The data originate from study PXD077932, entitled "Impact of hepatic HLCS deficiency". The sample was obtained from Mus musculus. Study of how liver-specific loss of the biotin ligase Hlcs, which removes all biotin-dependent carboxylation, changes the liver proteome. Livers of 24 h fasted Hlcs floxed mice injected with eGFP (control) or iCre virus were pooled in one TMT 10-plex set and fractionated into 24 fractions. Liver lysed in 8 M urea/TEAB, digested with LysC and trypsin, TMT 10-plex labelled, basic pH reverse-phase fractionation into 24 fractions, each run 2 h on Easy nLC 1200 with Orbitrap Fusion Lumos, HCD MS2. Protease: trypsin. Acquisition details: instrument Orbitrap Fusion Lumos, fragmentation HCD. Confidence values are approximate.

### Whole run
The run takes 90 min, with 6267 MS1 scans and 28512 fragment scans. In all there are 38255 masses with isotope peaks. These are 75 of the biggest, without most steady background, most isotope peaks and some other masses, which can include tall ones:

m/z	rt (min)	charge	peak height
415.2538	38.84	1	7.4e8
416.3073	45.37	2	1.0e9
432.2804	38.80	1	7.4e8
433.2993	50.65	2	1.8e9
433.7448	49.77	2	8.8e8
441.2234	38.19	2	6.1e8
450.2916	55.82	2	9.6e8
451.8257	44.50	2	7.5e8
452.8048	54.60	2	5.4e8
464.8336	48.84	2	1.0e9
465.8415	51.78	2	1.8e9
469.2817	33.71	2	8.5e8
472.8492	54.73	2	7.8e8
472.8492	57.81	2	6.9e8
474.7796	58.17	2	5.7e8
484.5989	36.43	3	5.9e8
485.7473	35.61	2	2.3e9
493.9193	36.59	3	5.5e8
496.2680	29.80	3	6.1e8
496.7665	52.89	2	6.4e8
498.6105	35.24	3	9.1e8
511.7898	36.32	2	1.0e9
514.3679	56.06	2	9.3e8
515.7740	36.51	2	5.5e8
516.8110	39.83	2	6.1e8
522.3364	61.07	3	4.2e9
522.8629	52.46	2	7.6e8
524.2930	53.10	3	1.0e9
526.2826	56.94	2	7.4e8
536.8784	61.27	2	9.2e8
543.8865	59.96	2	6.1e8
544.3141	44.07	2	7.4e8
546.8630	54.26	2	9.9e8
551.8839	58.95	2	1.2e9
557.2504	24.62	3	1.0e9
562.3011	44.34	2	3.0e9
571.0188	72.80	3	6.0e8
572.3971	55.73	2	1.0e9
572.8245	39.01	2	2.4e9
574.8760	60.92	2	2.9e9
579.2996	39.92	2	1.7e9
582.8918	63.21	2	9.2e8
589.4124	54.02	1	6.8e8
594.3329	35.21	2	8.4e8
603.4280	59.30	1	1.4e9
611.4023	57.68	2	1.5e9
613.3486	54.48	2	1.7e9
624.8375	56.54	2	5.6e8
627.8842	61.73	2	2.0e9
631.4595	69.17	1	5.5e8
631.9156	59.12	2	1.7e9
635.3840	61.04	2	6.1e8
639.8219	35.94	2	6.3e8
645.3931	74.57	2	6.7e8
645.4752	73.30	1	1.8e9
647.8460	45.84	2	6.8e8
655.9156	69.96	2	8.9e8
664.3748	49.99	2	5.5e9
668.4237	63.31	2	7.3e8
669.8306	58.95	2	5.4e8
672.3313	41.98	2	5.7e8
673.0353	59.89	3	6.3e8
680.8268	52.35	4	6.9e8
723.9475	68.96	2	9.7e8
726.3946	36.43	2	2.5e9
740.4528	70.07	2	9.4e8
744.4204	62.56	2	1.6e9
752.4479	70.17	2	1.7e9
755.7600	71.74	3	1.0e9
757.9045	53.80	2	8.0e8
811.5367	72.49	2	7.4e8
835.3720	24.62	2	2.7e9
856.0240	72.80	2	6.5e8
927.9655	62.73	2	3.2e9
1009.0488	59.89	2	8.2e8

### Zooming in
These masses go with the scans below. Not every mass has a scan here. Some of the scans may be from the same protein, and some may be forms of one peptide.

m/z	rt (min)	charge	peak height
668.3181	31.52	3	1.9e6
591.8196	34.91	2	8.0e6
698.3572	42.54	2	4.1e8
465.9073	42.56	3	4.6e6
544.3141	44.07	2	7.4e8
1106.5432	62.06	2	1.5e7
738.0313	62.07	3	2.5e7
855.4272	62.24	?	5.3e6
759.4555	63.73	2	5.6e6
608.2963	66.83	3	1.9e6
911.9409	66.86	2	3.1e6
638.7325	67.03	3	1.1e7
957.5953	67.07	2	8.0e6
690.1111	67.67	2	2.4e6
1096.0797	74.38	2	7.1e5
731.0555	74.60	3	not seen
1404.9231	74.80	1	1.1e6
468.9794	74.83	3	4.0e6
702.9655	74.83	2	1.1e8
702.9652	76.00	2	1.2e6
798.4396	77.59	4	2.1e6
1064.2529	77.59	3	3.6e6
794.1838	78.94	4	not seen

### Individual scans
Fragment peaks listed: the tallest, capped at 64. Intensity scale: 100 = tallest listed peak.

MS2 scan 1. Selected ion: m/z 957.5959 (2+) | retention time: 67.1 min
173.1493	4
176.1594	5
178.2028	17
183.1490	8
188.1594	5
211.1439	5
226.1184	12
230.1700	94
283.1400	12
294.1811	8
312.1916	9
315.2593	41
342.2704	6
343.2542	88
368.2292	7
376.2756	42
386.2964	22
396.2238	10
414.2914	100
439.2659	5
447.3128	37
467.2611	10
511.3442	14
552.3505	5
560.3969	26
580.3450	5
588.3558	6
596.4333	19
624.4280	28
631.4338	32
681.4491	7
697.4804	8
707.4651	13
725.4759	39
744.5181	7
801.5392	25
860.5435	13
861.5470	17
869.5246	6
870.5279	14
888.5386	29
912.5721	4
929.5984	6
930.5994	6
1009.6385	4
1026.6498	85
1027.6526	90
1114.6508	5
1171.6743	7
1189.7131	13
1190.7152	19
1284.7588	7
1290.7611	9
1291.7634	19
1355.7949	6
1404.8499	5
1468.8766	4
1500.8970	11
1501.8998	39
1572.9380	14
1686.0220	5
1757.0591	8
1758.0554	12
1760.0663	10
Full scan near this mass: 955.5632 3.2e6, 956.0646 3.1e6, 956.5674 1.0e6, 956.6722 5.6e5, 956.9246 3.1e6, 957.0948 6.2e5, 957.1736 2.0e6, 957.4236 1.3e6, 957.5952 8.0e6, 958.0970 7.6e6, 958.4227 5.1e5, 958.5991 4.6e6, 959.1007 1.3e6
Candidate sequences:
- [TMT6plex]-LAPITYPQGLALAK[TMT6plex] (99%)
From: Ras-related C3 botulinum toxin substrate 2 (Rac2, Q05144)
Fragment annotation:
mz,ion
183.1490,int(PI-CO)
211.1439,int(PI)
226.1184,int(PQ)
230.1700,intact tag
283.1400,int(PQG)
294.1811,int(PIT-H2O)
312.1916,int(PIT)
315.2593,a1
343.2542,b1
376.2756,y1
386.2964,a2
396.2238,int(PQGL)
414.2914,b2
447.3128,y2
467.2611,int(PQGLA)
511.3442,b3
560.3969,y3
580.3450,int(PQGLAL)
596.4333,a4
624.4280,b4
631.4338,y4
697.4804,a5
707.4651,b5-H2O
725.4759,b5
744.5181,y5
801.5392,y6
860.5435,a6
870.5279,b6-H2O
888.5386,b6
912.5721,y7-NH3
929.5984,y7
930.5994,y7+i
1026.6498,y8
1027.6526,y8+i
1189.7131,y9
1290.7611,y10
1500.8970,y12

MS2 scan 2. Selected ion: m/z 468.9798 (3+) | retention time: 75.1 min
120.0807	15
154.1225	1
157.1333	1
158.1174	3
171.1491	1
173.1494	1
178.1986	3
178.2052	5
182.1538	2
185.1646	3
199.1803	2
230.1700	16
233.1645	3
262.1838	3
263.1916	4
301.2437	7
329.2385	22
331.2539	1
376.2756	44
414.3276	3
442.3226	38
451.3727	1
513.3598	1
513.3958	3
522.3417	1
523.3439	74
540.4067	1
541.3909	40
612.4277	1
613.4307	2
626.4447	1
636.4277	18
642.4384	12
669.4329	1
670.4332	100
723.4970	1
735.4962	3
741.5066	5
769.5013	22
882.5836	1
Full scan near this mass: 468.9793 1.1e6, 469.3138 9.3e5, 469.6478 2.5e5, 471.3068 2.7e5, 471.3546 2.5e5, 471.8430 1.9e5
Candidate sequences:
- [TMT6plex]-VIVEVLFK[TMT6plex] (99%)
From: Acyl-coenzyme A synthetase ACSM1, mitochondrial (Acsm1, Q91VA0)
Fragment annotation:
mz,ion
120.0807,immonium F
230.1700,intact tag
301.2437,a1
329.2385,b1
376.2756,y1
414.3276,a2
442.3226,b2
513.3958,a3
523.3439,y2
541.3909,b3
636.4277,y3
642.4384,a4
670.4332,b4
735.4962,y4
741.5066,a5
769.5013,b5
882.5836,b6

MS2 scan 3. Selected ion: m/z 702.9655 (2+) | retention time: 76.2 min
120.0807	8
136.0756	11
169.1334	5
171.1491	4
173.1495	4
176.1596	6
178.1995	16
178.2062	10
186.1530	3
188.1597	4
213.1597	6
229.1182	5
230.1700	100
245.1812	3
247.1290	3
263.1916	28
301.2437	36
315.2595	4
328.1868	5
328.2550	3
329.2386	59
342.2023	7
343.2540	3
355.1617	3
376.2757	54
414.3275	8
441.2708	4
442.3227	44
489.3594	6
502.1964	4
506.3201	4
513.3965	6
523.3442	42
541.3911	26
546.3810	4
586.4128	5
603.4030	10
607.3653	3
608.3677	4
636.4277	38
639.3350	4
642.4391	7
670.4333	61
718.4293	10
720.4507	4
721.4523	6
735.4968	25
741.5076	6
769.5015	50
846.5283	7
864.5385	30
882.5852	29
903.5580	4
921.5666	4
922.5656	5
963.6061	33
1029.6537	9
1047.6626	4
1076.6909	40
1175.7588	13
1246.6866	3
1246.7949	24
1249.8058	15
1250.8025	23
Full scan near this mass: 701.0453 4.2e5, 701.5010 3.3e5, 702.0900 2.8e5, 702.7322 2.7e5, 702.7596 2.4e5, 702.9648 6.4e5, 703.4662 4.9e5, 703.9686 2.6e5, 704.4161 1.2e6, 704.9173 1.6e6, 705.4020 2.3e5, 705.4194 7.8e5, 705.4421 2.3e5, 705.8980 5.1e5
Same neutral mass as scan 2, at another charge. Shared peaks include that scan's b3, b4, b5, b6, y1, y2, y3 and y4.
Candidate sequences:
- [TMT6plex]-VIVEVLFK[TMT6plex] (99%)
From: Acyl-coenzyme A synthetase ACSM1, mitochondrial (Acsm1, Q91VA0)
Fragment annotation:
mz,ion
120.0807,immonium F
213.1597,int(IV)
229.1182,int(VE)
230.1700,intact tag
301.2437,a1
328.1868,int(VEV)
329.2386,b1
342.2023,int(IVE)
376.2757,y1
414.3275,a2
441.2708,int(IVEV)
442.3227,b2
506.3201,y2-NH3
513.3965,a3
523.3442,y2
541.3911,b3
636.4277,y3
642.4391,a4
670.4333,b4
735.4968,y4
741.5076,a5
769.5015,b5
846.5283,y5-H2O
864.5385,y5
882.5852,b6
963.6061,y6
1029.6537,b7
1076.6909,y7

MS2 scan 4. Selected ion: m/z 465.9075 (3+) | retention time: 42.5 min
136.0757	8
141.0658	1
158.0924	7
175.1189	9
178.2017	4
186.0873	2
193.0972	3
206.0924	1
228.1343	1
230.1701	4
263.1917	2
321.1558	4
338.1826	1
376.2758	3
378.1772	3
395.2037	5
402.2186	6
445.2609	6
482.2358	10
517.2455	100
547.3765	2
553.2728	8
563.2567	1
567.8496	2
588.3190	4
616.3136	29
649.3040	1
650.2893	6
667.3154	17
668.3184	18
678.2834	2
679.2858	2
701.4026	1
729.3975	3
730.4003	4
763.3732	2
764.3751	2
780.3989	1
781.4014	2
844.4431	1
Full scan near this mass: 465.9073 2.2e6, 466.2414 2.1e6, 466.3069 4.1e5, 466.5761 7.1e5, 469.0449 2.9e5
Candidate sequences:
- [TMT6plex]-GDDVINASGYR (99%)
From: Acyl-coenzyme A synthetase ACSM1, mitochondrial (Acsm1, Q91VA0)
Fragment annotation:
mz,ion
136.0757,immonium Y
158.0924,y1-NH3
175.1189,y1
186.0873,int(NA)
228.1343,int(IN)
230.1701,intact tag
321.1558,y2-NH3
338.1826,y2
378.1772,y3-NH3
395.2037,y3
402.2186,b2
482.2358,y4
517.2455,b3
553.2728,y5
588.3190,a4
616.3136,b4
649.3040,y6-H2O
650.2893,y6-NH3
667.3154,y6
701.4026,a5
729.3975,b5
763.3732,y7-NH3
780.3989,y7

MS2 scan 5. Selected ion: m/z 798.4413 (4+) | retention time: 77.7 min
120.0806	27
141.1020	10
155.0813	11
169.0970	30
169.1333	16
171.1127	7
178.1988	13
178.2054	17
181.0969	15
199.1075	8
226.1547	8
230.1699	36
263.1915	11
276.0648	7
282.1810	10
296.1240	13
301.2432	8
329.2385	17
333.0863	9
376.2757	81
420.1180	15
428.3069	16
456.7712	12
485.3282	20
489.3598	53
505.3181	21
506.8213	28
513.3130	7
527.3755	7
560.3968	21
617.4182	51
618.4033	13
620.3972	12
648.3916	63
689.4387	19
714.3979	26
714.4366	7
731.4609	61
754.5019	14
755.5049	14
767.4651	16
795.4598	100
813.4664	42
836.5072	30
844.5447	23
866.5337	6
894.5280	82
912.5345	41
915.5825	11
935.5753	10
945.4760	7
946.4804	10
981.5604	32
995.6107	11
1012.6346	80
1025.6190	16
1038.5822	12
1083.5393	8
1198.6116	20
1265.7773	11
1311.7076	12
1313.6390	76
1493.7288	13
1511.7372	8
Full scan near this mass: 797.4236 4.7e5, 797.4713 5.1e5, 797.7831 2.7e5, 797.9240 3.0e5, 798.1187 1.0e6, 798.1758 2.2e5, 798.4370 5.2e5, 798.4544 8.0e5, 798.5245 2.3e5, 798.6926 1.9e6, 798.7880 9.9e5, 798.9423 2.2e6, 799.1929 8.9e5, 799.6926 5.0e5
Candidate sequences:
- [TMT6plex]-VVGYFVSGC[Carbamidomethyl]DPTIMGIGPVPAINGALK[TMT6plex] (99%)
From: 3-ketoacyl-CoA thiolase, mitochondrial (Acaa2, Q8BWT1)
Fragment annotation:
mz,ion
120.0806,immonium F
141.1020,int(PA-CO)
155.0813,int(GP)
169.0970,int(PA)
171.1127,int(GI)
181.0969,int(PT-H2O)
199.1075,int(PT)
230.1699,intact tag
276.0648,int(C[Carbamidomethyl]D)
282.1810,int(PAI)
301.2432,a1
329.2385,b1
333.0863,int(GC[Carbamidomethyl]D)
376.2757,y1
420.1180,int(SGC[Carbamidomethyl]D)
428.3069,b2
485.3282,b3
489.3598,y2
506.8213,y8^2
560.3968,y3
617.4182,y4
620.3972,a4
648.3916,b4
714.4366,y5-NH3
731.4609,y5
767.4651,a5
795.4598,b5
844.5447,y6
866.5337,a6
894.5280,b6
915.5825,y7
981.5604,b7
995.6107,y8-NH3
1012.6346,y8
1038.5822,b8
1198.6116,b9
1265.7773,y11
1313.6390,b10
1493.7288,b12-H2O
1511.7372,b12
Another precursor seems to contribute: [TMT6plex]-LNAGEVVIGDGGFVFALEK[TMT6plex] (3+), giving y2 505.3181, y3 618.4033, y4 689.4387, b5 714.3979, b6 813.4664, y5 836.5072, b7 912.5345, y6 935.5753, b8 1025.6190, b12 1311.7076

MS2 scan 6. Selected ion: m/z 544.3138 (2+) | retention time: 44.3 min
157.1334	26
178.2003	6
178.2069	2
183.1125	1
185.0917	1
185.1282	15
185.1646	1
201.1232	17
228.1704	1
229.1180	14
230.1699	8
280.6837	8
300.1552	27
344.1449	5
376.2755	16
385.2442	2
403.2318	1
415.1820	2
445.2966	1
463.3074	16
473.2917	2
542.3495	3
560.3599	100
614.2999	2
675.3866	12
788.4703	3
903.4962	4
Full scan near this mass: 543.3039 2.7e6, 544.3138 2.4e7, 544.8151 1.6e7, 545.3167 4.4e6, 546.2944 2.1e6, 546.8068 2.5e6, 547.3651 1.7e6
Candidate sequences:
- ALDLDPSK[TMT6plex] (99%)
From: 3-ketoacyl-CoA thiolase, mitochondrial (Acaa2, Q8BWT1)
Fragment annotation:
mz,ion
157.1334,a2
185.0917,int(PS)
185.1282,b2
201.1232,int(LD-CO)
229.1180,int(LD)
230.1699,intact tag
300.1552,b3
344.1449,int(DLD)
376.2755,y1
445.2966,y2-H2O
463.3074,y2
542.3495,y3-H2O
560.3599,y3
675.3866,y4
788.4703,y5
903.4962,y6

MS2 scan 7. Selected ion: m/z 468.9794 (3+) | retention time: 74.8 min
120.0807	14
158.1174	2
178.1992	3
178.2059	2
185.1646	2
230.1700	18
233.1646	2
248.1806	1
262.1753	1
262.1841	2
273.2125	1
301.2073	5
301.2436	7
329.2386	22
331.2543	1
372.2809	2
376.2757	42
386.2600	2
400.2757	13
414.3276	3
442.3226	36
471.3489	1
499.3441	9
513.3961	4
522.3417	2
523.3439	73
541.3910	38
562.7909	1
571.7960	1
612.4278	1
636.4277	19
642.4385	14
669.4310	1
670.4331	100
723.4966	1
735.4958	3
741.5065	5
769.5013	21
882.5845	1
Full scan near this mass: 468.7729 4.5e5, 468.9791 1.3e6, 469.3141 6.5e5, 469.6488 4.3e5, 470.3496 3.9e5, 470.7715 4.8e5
Same neutral mass as scan 3, in a different charge state. Shared peaks include that scan's b3, b4, b5, b6, y1, y2, y3 and y4.
Candidate sequences:
- [TMT6plex]-VIVEVLFK[TMT6plex] (99%)
From: Acyl-coenzyme A synthetase ACSM1, mitochondrial (Acsm1, Q91VA0)
Fragment annotation:
mz,ion
120.0807,immonium F
230.1700,intact tag
262.1753,y2^2
301.2436,a1
329.2386,b1
376.2757,y1
414.3276,a2
442.3226,b2
513.3961,a3
523.3439,y2
541.3910,b3
636.4277,y3
642.4385,a4
670.4331,b4
735.4958,y4
741.5065,a5
769.5013,b5
882.5845,b6

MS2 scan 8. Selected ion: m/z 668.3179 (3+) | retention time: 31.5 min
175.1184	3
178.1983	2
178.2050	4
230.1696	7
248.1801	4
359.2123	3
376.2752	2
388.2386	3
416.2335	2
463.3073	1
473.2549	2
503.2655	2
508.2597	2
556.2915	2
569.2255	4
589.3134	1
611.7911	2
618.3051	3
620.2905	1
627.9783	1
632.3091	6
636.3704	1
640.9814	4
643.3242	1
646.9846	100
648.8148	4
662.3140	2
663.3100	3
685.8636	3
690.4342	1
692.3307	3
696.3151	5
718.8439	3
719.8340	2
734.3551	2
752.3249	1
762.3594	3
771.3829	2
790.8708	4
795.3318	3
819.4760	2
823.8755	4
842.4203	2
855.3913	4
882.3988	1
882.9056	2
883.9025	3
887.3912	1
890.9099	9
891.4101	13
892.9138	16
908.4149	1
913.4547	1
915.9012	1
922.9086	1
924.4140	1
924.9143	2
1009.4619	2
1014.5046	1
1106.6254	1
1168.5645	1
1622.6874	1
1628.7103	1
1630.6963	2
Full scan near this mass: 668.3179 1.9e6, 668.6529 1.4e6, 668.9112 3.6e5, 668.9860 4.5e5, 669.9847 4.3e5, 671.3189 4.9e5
Candidate sequences: no confident match

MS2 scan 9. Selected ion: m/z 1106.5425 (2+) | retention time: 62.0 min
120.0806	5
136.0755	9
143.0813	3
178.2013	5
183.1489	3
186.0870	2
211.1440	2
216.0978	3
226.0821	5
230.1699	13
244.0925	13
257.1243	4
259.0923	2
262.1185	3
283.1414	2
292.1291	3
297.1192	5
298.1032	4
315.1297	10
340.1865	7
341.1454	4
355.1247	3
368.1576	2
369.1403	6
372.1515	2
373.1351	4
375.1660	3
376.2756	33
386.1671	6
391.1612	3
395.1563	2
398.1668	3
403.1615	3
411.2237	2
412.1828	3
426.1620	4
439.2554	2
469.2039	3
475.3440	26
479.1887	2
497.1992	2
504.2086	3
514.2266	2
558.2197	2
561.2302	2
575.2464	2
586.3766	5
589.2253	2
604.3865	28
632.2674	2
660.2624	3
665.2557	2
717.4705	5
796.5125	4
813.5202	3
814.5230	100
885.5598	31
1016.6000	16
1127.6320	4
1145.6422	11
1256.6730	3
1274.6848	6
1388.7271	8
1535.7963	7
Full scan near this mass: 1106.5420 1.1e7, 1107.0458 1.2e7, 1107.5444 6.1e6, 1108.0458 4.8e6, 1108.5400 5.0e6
Candidate sequences:
- AANEAGYFNEEMAPIEVK[TMT6plex] (99%)
From: 3-ketoacyl-CoA thiolase, mitochondrial (Acaa2, Q8BWT1)
Fragment annotation:
mz,ion
120.0806,immonium F
136.0755,immonium Y
143.0813,b2
183.1489,int(PI-CO)
186.0870,int(AN)
211.1440,int(PI)
216.0978,int(NE-CO)
226.0821,int(NE-H2O)
230.1699,intact tag
244.0925,int(NE)
257.1243,b3
259.0923,int(EE)
262.1185,int(FN)
292.1291,int(AGY)
297.1192,int(ANE-H2O)
315.1297,int(ANE)
340.1865,int(PIE)
355.1247,int(NEE-H2O)
368.1576,b4-H2O
369.1403,b4-NH3
372.1515,int(NEAG)
373.1351,int(NEE)
376.2756,y1
386.1671,b4
391.1612,int(FNE)
411.2237,int(APIE)
439.2554,int(PIEV)
475.3440,y2
497.1992,b6-NH3
514.2266,b6
586.3766,y3-H2O
604.3865,y3
660.2624,b7-NH3
717.4705,y4
796.5125,y5-H2O
814.5230,y5
885.5598,y6
1016.6000,y7
1127.6320,y8-H2O
1145.6422,y8
1256.6730,y9-H2O
1274.6848,y9
1388.7271,y10
1535.7963,y11

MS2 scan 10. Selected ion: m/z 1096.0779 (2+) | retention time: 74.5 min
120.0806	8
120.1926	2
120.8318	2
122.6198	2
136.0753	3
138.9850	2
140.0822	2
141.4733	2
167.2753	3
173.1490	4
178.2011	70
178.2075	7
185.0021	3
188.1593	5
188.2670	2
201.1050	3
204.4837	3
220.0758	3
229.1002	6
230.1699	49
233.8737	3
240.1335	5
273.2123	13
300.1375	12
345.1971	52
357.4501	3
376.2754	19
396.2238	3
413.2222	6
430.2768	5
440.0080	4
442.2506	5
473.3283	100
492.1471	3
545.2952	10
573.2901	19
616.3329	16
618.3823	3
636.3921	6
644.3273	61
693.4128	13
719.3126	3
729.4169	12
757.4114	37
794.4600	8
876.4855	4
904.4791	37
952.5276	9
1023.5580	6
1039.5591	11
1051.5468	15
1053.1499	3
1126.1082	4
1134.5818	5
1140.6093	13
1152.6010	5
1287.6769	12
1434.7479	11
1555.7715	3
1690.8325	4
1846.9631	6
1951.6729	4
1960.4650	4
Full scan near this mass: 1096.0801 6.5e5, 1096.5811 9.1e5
Candidate sequences:
- [TMT6plex]-DPMAIFFTSGTTGYPK[TMT6plex] (99%)
From: Acyl-coenzyme A synthetase ACSM1, mitochondrial (Acsm1, Q91VA0)
Fragment annotation:
mz,ion
120.0806,immonium F
136.0753,immonium Y
201.1050,int(PM-CO)
229.1002,int(PM)
230.1699,intact tag
300.1375,int(PMA)
345.1971,b1
376.2754,y1
413.2222,int(PMAI)
442.2506,b2
473.3283,y2
545.2952,a3
573.2901,b3
616.3329,a4
618.3823,y3-H2O
636.3921,y3
644.3273,b4
693.4128,y4
729.4169,a5
757.4114,b5
794.4600,y5
876.4855,a6
904.4791,b6
952.5276,y7
1023.5580,a7
1039.5591,y8
1051.5468,b7
1134.5818,b8-H2O
1140.6093,y9
1152.6010,b8
1287.6769,y10
1434.7479,y11
1555.7715,b13
1846.9631,y15

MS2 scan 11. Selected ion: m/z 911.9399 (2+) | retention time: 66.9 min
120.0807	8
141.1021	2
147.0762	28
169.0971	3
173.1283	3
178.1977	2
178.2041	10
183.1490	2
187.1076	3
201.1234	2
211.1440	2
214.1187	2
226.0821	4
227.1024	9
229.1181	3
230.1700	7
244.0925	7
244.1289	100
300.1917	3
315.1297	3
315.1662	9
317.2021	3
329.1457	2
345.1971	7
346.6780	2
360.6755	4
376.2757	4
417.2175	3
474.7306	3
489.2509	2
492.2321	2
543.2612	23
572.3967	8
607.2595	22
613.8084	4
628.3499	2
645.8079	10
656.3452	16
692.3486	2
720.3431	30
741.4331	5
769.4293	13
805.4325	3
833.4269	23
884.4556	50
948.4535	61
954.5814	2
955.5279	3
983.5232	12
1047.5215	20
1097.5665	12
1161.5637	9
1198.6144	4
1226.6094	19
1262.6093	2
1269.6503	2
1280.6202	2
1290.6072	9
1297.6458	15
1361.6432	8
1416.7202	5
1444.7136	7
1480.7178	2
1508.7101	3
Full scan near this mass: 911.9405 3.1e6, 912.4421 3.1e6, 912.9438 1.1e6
Candidate sequences:
- [TMT6plex]-DM[Oxidation]DLIDVNEAFAPQ (99%)
From: 3-ketoacyl-CoA thiolase, mitochondrial (Acaa2, Q8BWT1)
Fragment annotation:
mz,ion
120.0807,immonium F
141.1021,int(AP-CO)
147.0762,y1
169.0971,int(AP)
201.1234,int(DL-CO)
214.1187,int(VN)
226.0821,int(NE-H2O)
227.1024,y2-NH3
229.1181,int(DL)
230.1700,intact tag
244.0925,int(NE)
244.1289,y2
315.1297,int(NEA)
315.1662,y3
317.2021,a1
329.1457,int(DVN)
345.1971,b1
492.2321,b2
543.2612,b3-CH4SO
607.2595,b3
656.3452,b4-CH4SO
692.3486,a4
720.3431,b4
769.4293,b5-CH4SO
805.4325,a5
833.4269,b5
884.4556,b6-CH4SO
948.4535,b6
983.5232,b7-CH4SO
1047.5215,b7
1097.5665,b8-CH4SO
1161.5637,b8
1198.6144,y11-H2O
1226.6094,b9-CH4SO
1262.6093,a9
1290.6072,b9
1297.6458,b10-CH4SO
1361.6432,b10
1444.7136,b11-CH4SO
1480.7178,a11
1508.7101,b11

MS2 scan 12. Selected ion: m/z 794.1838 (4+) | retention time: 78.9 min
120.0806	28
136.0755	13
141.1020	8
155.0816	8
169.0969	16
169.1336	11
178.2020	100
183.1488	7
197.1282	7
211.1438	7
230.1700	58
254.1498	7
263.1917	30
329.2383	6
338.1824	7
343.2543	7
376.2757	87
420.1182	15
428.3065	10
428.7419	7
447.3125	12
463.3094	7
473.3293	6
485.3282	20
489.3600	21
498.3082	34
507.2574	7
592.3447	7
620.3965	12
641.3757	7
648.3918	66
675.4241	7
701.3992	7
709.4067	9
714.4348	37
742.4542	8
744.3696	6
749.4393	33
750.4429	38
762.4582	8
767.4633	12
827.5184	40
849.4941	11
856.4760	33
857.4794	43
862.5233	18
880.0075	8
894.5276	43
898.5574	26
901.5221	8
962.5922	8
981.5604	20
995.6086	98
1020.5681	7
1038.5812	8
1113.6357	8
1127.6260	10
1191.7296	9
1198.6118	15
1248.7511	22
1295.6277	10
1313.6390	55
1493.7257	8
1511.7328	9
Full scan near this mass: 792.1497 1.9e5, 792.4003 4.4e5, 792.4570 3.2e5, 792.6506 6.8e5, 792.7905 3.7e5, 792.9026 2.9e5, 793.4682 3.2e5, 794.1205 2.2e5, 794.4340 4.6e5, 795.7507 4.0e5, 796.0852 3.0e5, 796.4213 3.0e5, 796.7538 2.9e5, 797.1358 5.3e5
Compared with scan 5, this peptide measures about 17.03 Da lighter. Shared peaks include that scan's b6, b7, b8, b9, b10, b12, y1 and y2. Moved by the same mass, divided by the ion's charge: that scan's y5 to 714.4348, y6 to 827.5184, y7 to 898.5574, y8 to 995.6086, y8^2 to 498.3082.
Candidate sequences:
- [TMT6plex]-VVGYFVSGC[Carbamidomethyl]DPTIMGIGPVPAIN[Ammonia-loss]GALK[TMT6plex] (70%)
From: 3-ketoacyl-CoA thiolase, mitochondrial (Acaa2, Q8BWT1), if the peptide is right
Fragment annotation:
mz,ion
120.0806,immonium F
136.0755,immonium Y
141.1020,int(PA-CO)
155.0816,int(GP)
169.0969,int(PA)
169.1336,int(PV-CO)
197.1282,int(PV)
230.1700,intact tag
254.1498,int(GPV)
329.2383,b1
376.2757,y1
420.1182,int(SGC[Carbamidomethyl]D)
428.3065,b2
485.3282,b3
489.3600,y2
498.3082,y8^2
507.2574,int(PAIN[Ammonia-loss]GA)
620.3965,a4
648.3918,b4
714.4348,y5
827.5184,y6
894.5276,b6
898.5574,y7
981.5604,b7
995.6086,y8
1020.5681,b8-H2O
1038.5812,b8
1191.7296,y10
1198.6118,b9
1248.7511,y11
1295.6277,b10-H2O
1313.6390,b10
1493.7257,b12-H2O
1511.7328,b12

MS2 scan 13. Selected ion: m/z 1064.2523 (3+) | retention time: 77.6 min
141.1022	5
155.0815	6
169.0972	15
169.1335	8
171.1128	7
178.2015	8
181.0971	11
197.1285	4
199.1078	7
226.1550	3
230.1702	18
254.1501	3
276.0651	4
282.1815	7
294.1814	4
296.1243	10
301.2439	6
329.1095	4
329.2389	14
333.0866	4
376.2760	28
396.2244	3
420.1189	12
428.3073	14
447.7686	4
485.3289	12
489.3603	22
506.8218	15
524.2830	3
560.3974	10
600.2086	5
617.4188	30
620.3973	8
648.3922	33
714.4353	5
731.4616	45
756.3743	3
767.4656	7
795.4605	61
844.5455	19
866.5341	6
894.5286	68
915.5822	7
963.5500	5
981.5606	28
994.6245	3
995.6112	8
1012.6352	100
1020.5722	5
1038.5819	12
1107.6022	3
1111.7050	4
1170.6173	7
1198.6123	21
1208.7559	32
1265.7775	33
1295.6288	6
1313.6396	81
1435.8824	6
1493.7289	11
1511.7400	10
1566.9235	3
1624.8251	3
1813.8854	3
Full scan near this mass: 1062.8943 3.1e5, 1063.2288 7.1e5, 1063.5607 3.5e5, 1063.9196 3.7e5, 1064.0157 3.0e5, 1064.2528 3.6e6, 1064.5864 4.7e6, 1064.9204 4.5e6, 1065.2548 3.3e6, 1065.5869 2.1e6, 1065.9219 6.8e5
The same neutral mass as scan 5, at another charge and at about the same time. The peaks in common include that scan's y3, y4, y5, y6, y7, y8, y8^2 and y11.
Candidate sequences:
- [TMT6plex]-VVGYFVSGC[Carbamidomethyl]DPTIMGIGPVPAINGALK[TMT6plex] (99%)
From: 3-ketoacyl-CoA thiolase, mitochondrial (Acaa2, Q8BWT1)
Fragment annotation:
mz,ion
141.1022,int(PA-CO)
155.0815,int(GP)
169.0972,int(PA)
169.1335,int(PV-CO)
171.1128,int(GI)
181.0971,int(PT-H2O)
197.1285,int(PV)
199.1078,int(PT)
230.1702,intact tag
254.1501,int(GPV)
276.0651,int(C[Carbamidomethyl]D)
282.1815,int(PAI)
294.1814,int(PVP)
301.2439,a1
329.2389,b1
333.0866,int(GC[Carbamidomethyl]D)
376.2760,y1
396.2244,int(PAIN)
420.1189,int(SGC[Carbamidomethyl]D)
428.3073,b2
485.3289,b3
489.3603,y2
506.8218,y8^2
524.2830,int(PAINGA)
560.3974,y3
617.4188,y4
620.3973,a4
648.3922,b4
714.4353,y5-NH3
731.4616,y5
767.4656,a5
795.4605,b5
844.5455,y6
866.5341,a6
894.5286,b6
915.5822,y7
963.5500,b7-H2O
981.5606,b7
995.6112,y8-NH3
1012.6352,y8
1020.5722,b8-H2O
1038.5819,b8
1111.7050,y9
1170.6173,a9
1198.6123,b9
1208.7559,y10
1265.7775,y11
1295.6288,b10-H2O
1313.6396,b10
1435.8824,y13
1493.7289,b12-H2O
1511.7400,b12
1566.9235,y14
1624.8251,b13

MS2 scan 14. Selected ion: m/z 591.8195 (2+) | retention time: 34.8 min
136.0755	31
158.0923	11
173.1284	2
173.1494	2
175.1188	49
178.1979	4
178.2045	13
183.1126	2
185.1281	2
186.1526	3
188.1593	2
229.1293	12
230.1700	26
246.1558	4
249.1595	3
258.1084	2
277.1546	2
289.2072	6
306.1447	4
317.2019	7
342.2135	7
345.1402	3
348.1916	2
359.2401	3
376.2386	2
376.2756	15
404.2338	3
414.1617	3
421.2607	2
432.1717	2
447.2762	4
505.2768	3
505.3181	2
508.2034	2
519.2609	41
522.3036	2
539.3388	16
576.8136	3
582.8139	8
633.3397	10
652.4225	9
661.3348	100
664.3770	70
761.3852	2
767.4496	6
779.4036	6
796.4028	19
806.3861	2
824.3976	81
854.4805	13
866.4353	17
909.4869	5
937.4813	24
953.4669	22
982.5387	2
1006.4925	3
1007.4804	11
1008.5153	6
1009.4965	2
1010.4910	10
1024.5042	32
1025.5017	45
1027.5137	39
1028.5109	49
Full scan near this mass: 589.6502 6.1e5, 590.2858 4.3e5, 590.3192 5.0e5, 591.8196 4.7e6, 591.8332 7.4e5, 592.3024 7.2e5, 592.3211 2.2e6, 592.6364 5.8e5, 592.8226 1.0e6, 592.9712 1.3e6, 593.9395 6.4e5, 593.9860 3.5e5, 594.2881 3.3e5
Candidate sequences:
- [TMT6plex]-SSDAAYLAR (99%)
From: 3-ketoacyl-CoA thiolase, mitochondrial (Acaa2, Q8BWT1)
Fragment annotation:
mz,ion
136.0755,immonium Y
158.0923,y1-NH3
175.1188,y1
185.1281,int(LA)
229.1293,y2-NH3
230.1700,intact tag
246.1558,y2
249.1595,int(YL-CO)
258.1084,int(DAA)
277.1546,int(YL)
289.2072,a1
306.1447,int(AAY)
317.2019,b1
342.2135,y3-NH3
345.1402,int(SDAA)
348.1916,int(AYL)
359.2401,y3
376.2386,a2
404.2338,b2
505.2768,y4-NH3
519.2609,b3
522.3036,y4
582.8139,parent-H2O^2
633.3397,a5
661.3348,b5
664.3770,y6
779.4036,y7
796.4028,a6
806.3861,b6-H2O
824.3976,b6
866.4353,y8
909.4869,a7
937.4813,b7
1008.5153,b8

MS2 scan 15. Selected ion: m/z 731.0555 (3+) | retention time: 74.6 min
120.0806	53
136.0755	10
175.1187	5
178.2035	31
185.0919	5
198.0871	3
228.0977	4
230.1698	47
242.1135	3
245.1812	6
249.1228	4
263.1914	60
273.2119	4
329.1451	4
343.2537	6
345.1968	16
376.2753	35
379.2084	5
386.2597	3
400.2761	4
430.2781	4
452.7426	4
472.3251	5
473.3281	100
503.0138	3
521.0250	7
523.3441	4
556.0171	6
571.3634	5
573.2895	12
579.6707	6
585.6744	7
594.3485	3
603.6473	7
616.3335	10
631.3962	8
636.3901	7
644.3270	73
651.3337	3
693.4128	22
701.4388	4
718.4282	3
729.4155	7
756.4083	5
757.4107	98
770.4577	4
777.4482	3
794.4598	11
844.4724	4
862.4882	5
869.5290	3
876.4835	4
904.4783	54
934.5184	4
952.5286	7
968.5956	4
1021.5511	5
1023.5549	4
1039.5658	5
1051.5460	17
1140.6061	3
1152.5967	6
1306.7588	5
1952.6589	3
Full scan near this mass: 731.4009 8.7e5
The same neutral mass as scan 10, in a different charge state and at about the same time. Recurring here: scan 10's y1, y2, y3, y4, y5, y7, y8 and y9.
Candidate sequences:
- [TMT6plex]-DPMAIFFTSGTTGYPK[TMT6plex] (99%)
From: Acyl-coenzyme A synthetase ACSM1, mitochondrial (Acsm1, Q91VA0)
Fragment annotation:
mz,ion
120.0806,immonium F
136.0755,immonium Y
230.1698,intact tag
249.1228,int(FT)
345.1968,b1
376.2753,y1
473.3281,y2
573.2895,b3
616.3335,a4
636.3901,y3
644.3270,b4
693.4128,y4
729.4155,a5
757.4107,b5
794.4598,y5
876.4835,a6
904.4783,b6
934.5184,y7-H2O
952.5286,y7
1021.5511,y8-H2O
1023.5549,a7
1039.5658,y8
1051.5460,b7
1140.6061,y9
1152.5967,b8

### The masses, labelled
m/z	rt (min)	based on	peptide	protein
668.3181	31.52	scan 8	no label	-
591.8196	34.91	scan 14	[TMT6plex]-SSDAAYLAR	Acaa2
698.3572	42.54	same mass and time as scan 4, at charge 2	[TMT6plex]-GDDVINASGYR	Acsm1
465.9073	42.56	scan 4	[TMT6plex]-GDDVINASGYR	Acsm1
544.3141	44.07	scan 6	ALDLDPSK[TMT6plex]	Acaa2
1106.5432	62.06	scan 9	AANEAGYFNEEMAPIEVK[TMT6plex]	Acaa2
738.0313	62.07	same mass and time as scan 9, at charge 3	AANEAGYFNEEMAPIEVK[TMT6plex]	Acaa2
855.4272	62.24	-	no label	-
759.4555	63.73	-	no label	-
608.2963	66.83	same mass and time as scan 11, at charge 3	[TMT6plex]-DM[Oxidation]DLIDVNEAFAPQ	Acaa2
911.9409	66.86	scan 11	[TMT6plex]-DM[Oxidation]DLIDVNEAFAPQ	Acaa2
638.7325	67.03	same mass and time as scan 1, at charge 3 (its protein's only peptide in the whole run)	[TMT6plex]-LAPITYPQGLALAK[TMT6plex]	Rac2 (rests on one peptide)
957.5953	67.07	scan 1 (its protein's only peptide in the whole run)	[TMT6plex]-LAPITYPQGLALAK[TMT6plex]	Rac2 (rests on one peptide)
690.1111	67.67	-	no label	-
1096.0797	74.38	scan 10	[TMT6plex]-DPMAIFFTSGTTGYPK[TMT6plex]	Acsm1
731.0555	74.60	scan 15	[TMT6plex]-DPMAIFFTSGTTGYPK[TMT6plex]	Acsm1
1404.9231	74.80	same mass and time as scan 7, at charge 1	[TMT6plex]-VIVEVLFK[TMT6plex]	Acsm1
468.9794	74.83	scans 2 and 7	[TMT6plex]-VIVEVLFK[TMT6plex]	Acsm1
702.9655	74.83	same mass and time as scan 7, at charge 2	[TMT6plex]-VIVEVLFK[TMT6plex]	Acsm1
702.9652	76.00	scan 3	[TMT6plex]-VIVEVLFK[TMT6plex]	Acsm1
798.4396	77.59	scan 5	[TMT6plex]-VVGYFVSGC[Carbamidomethyl]DPTIMGIGPVPAINGALK[TMT6plex]	Acaa2
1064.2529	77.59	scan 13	[TMT6plex]-VVGYFVSGC[Carbamidomethyl]DPTIMGIGPVPAINGALK[TMT6plex]	Acaa2
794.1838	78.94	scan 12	[TMT6plex]-VVGYFVSGC[Carbamidomethyl]DPTIMGIGPVPAIN[Ammonia-loss]GALK[TMT6plex] (uncertain)	Acaa2, if the peptide is right

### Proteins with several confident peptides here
- Scans 2, 3, 4, 7, 10 and 15: 3 peptides of Acyl-coenzyme A synthetase ACSM1, mitochondrial (Acsm1, Q91VA0). These scans cover residues 215-230, 297-304 and 464-474 of its 573 residues.
- Scans 5, 6, 9, 11, 13 and 14: 5 peptides of 3-ketoacyl-CoA thiolase, mitochondrial (Acaa2, Q8BWT1). These scans cover residues 63-71, 192-209, 279-305, 313-326 and 333-340 of its 397 residues. Scan 12 may belong here too.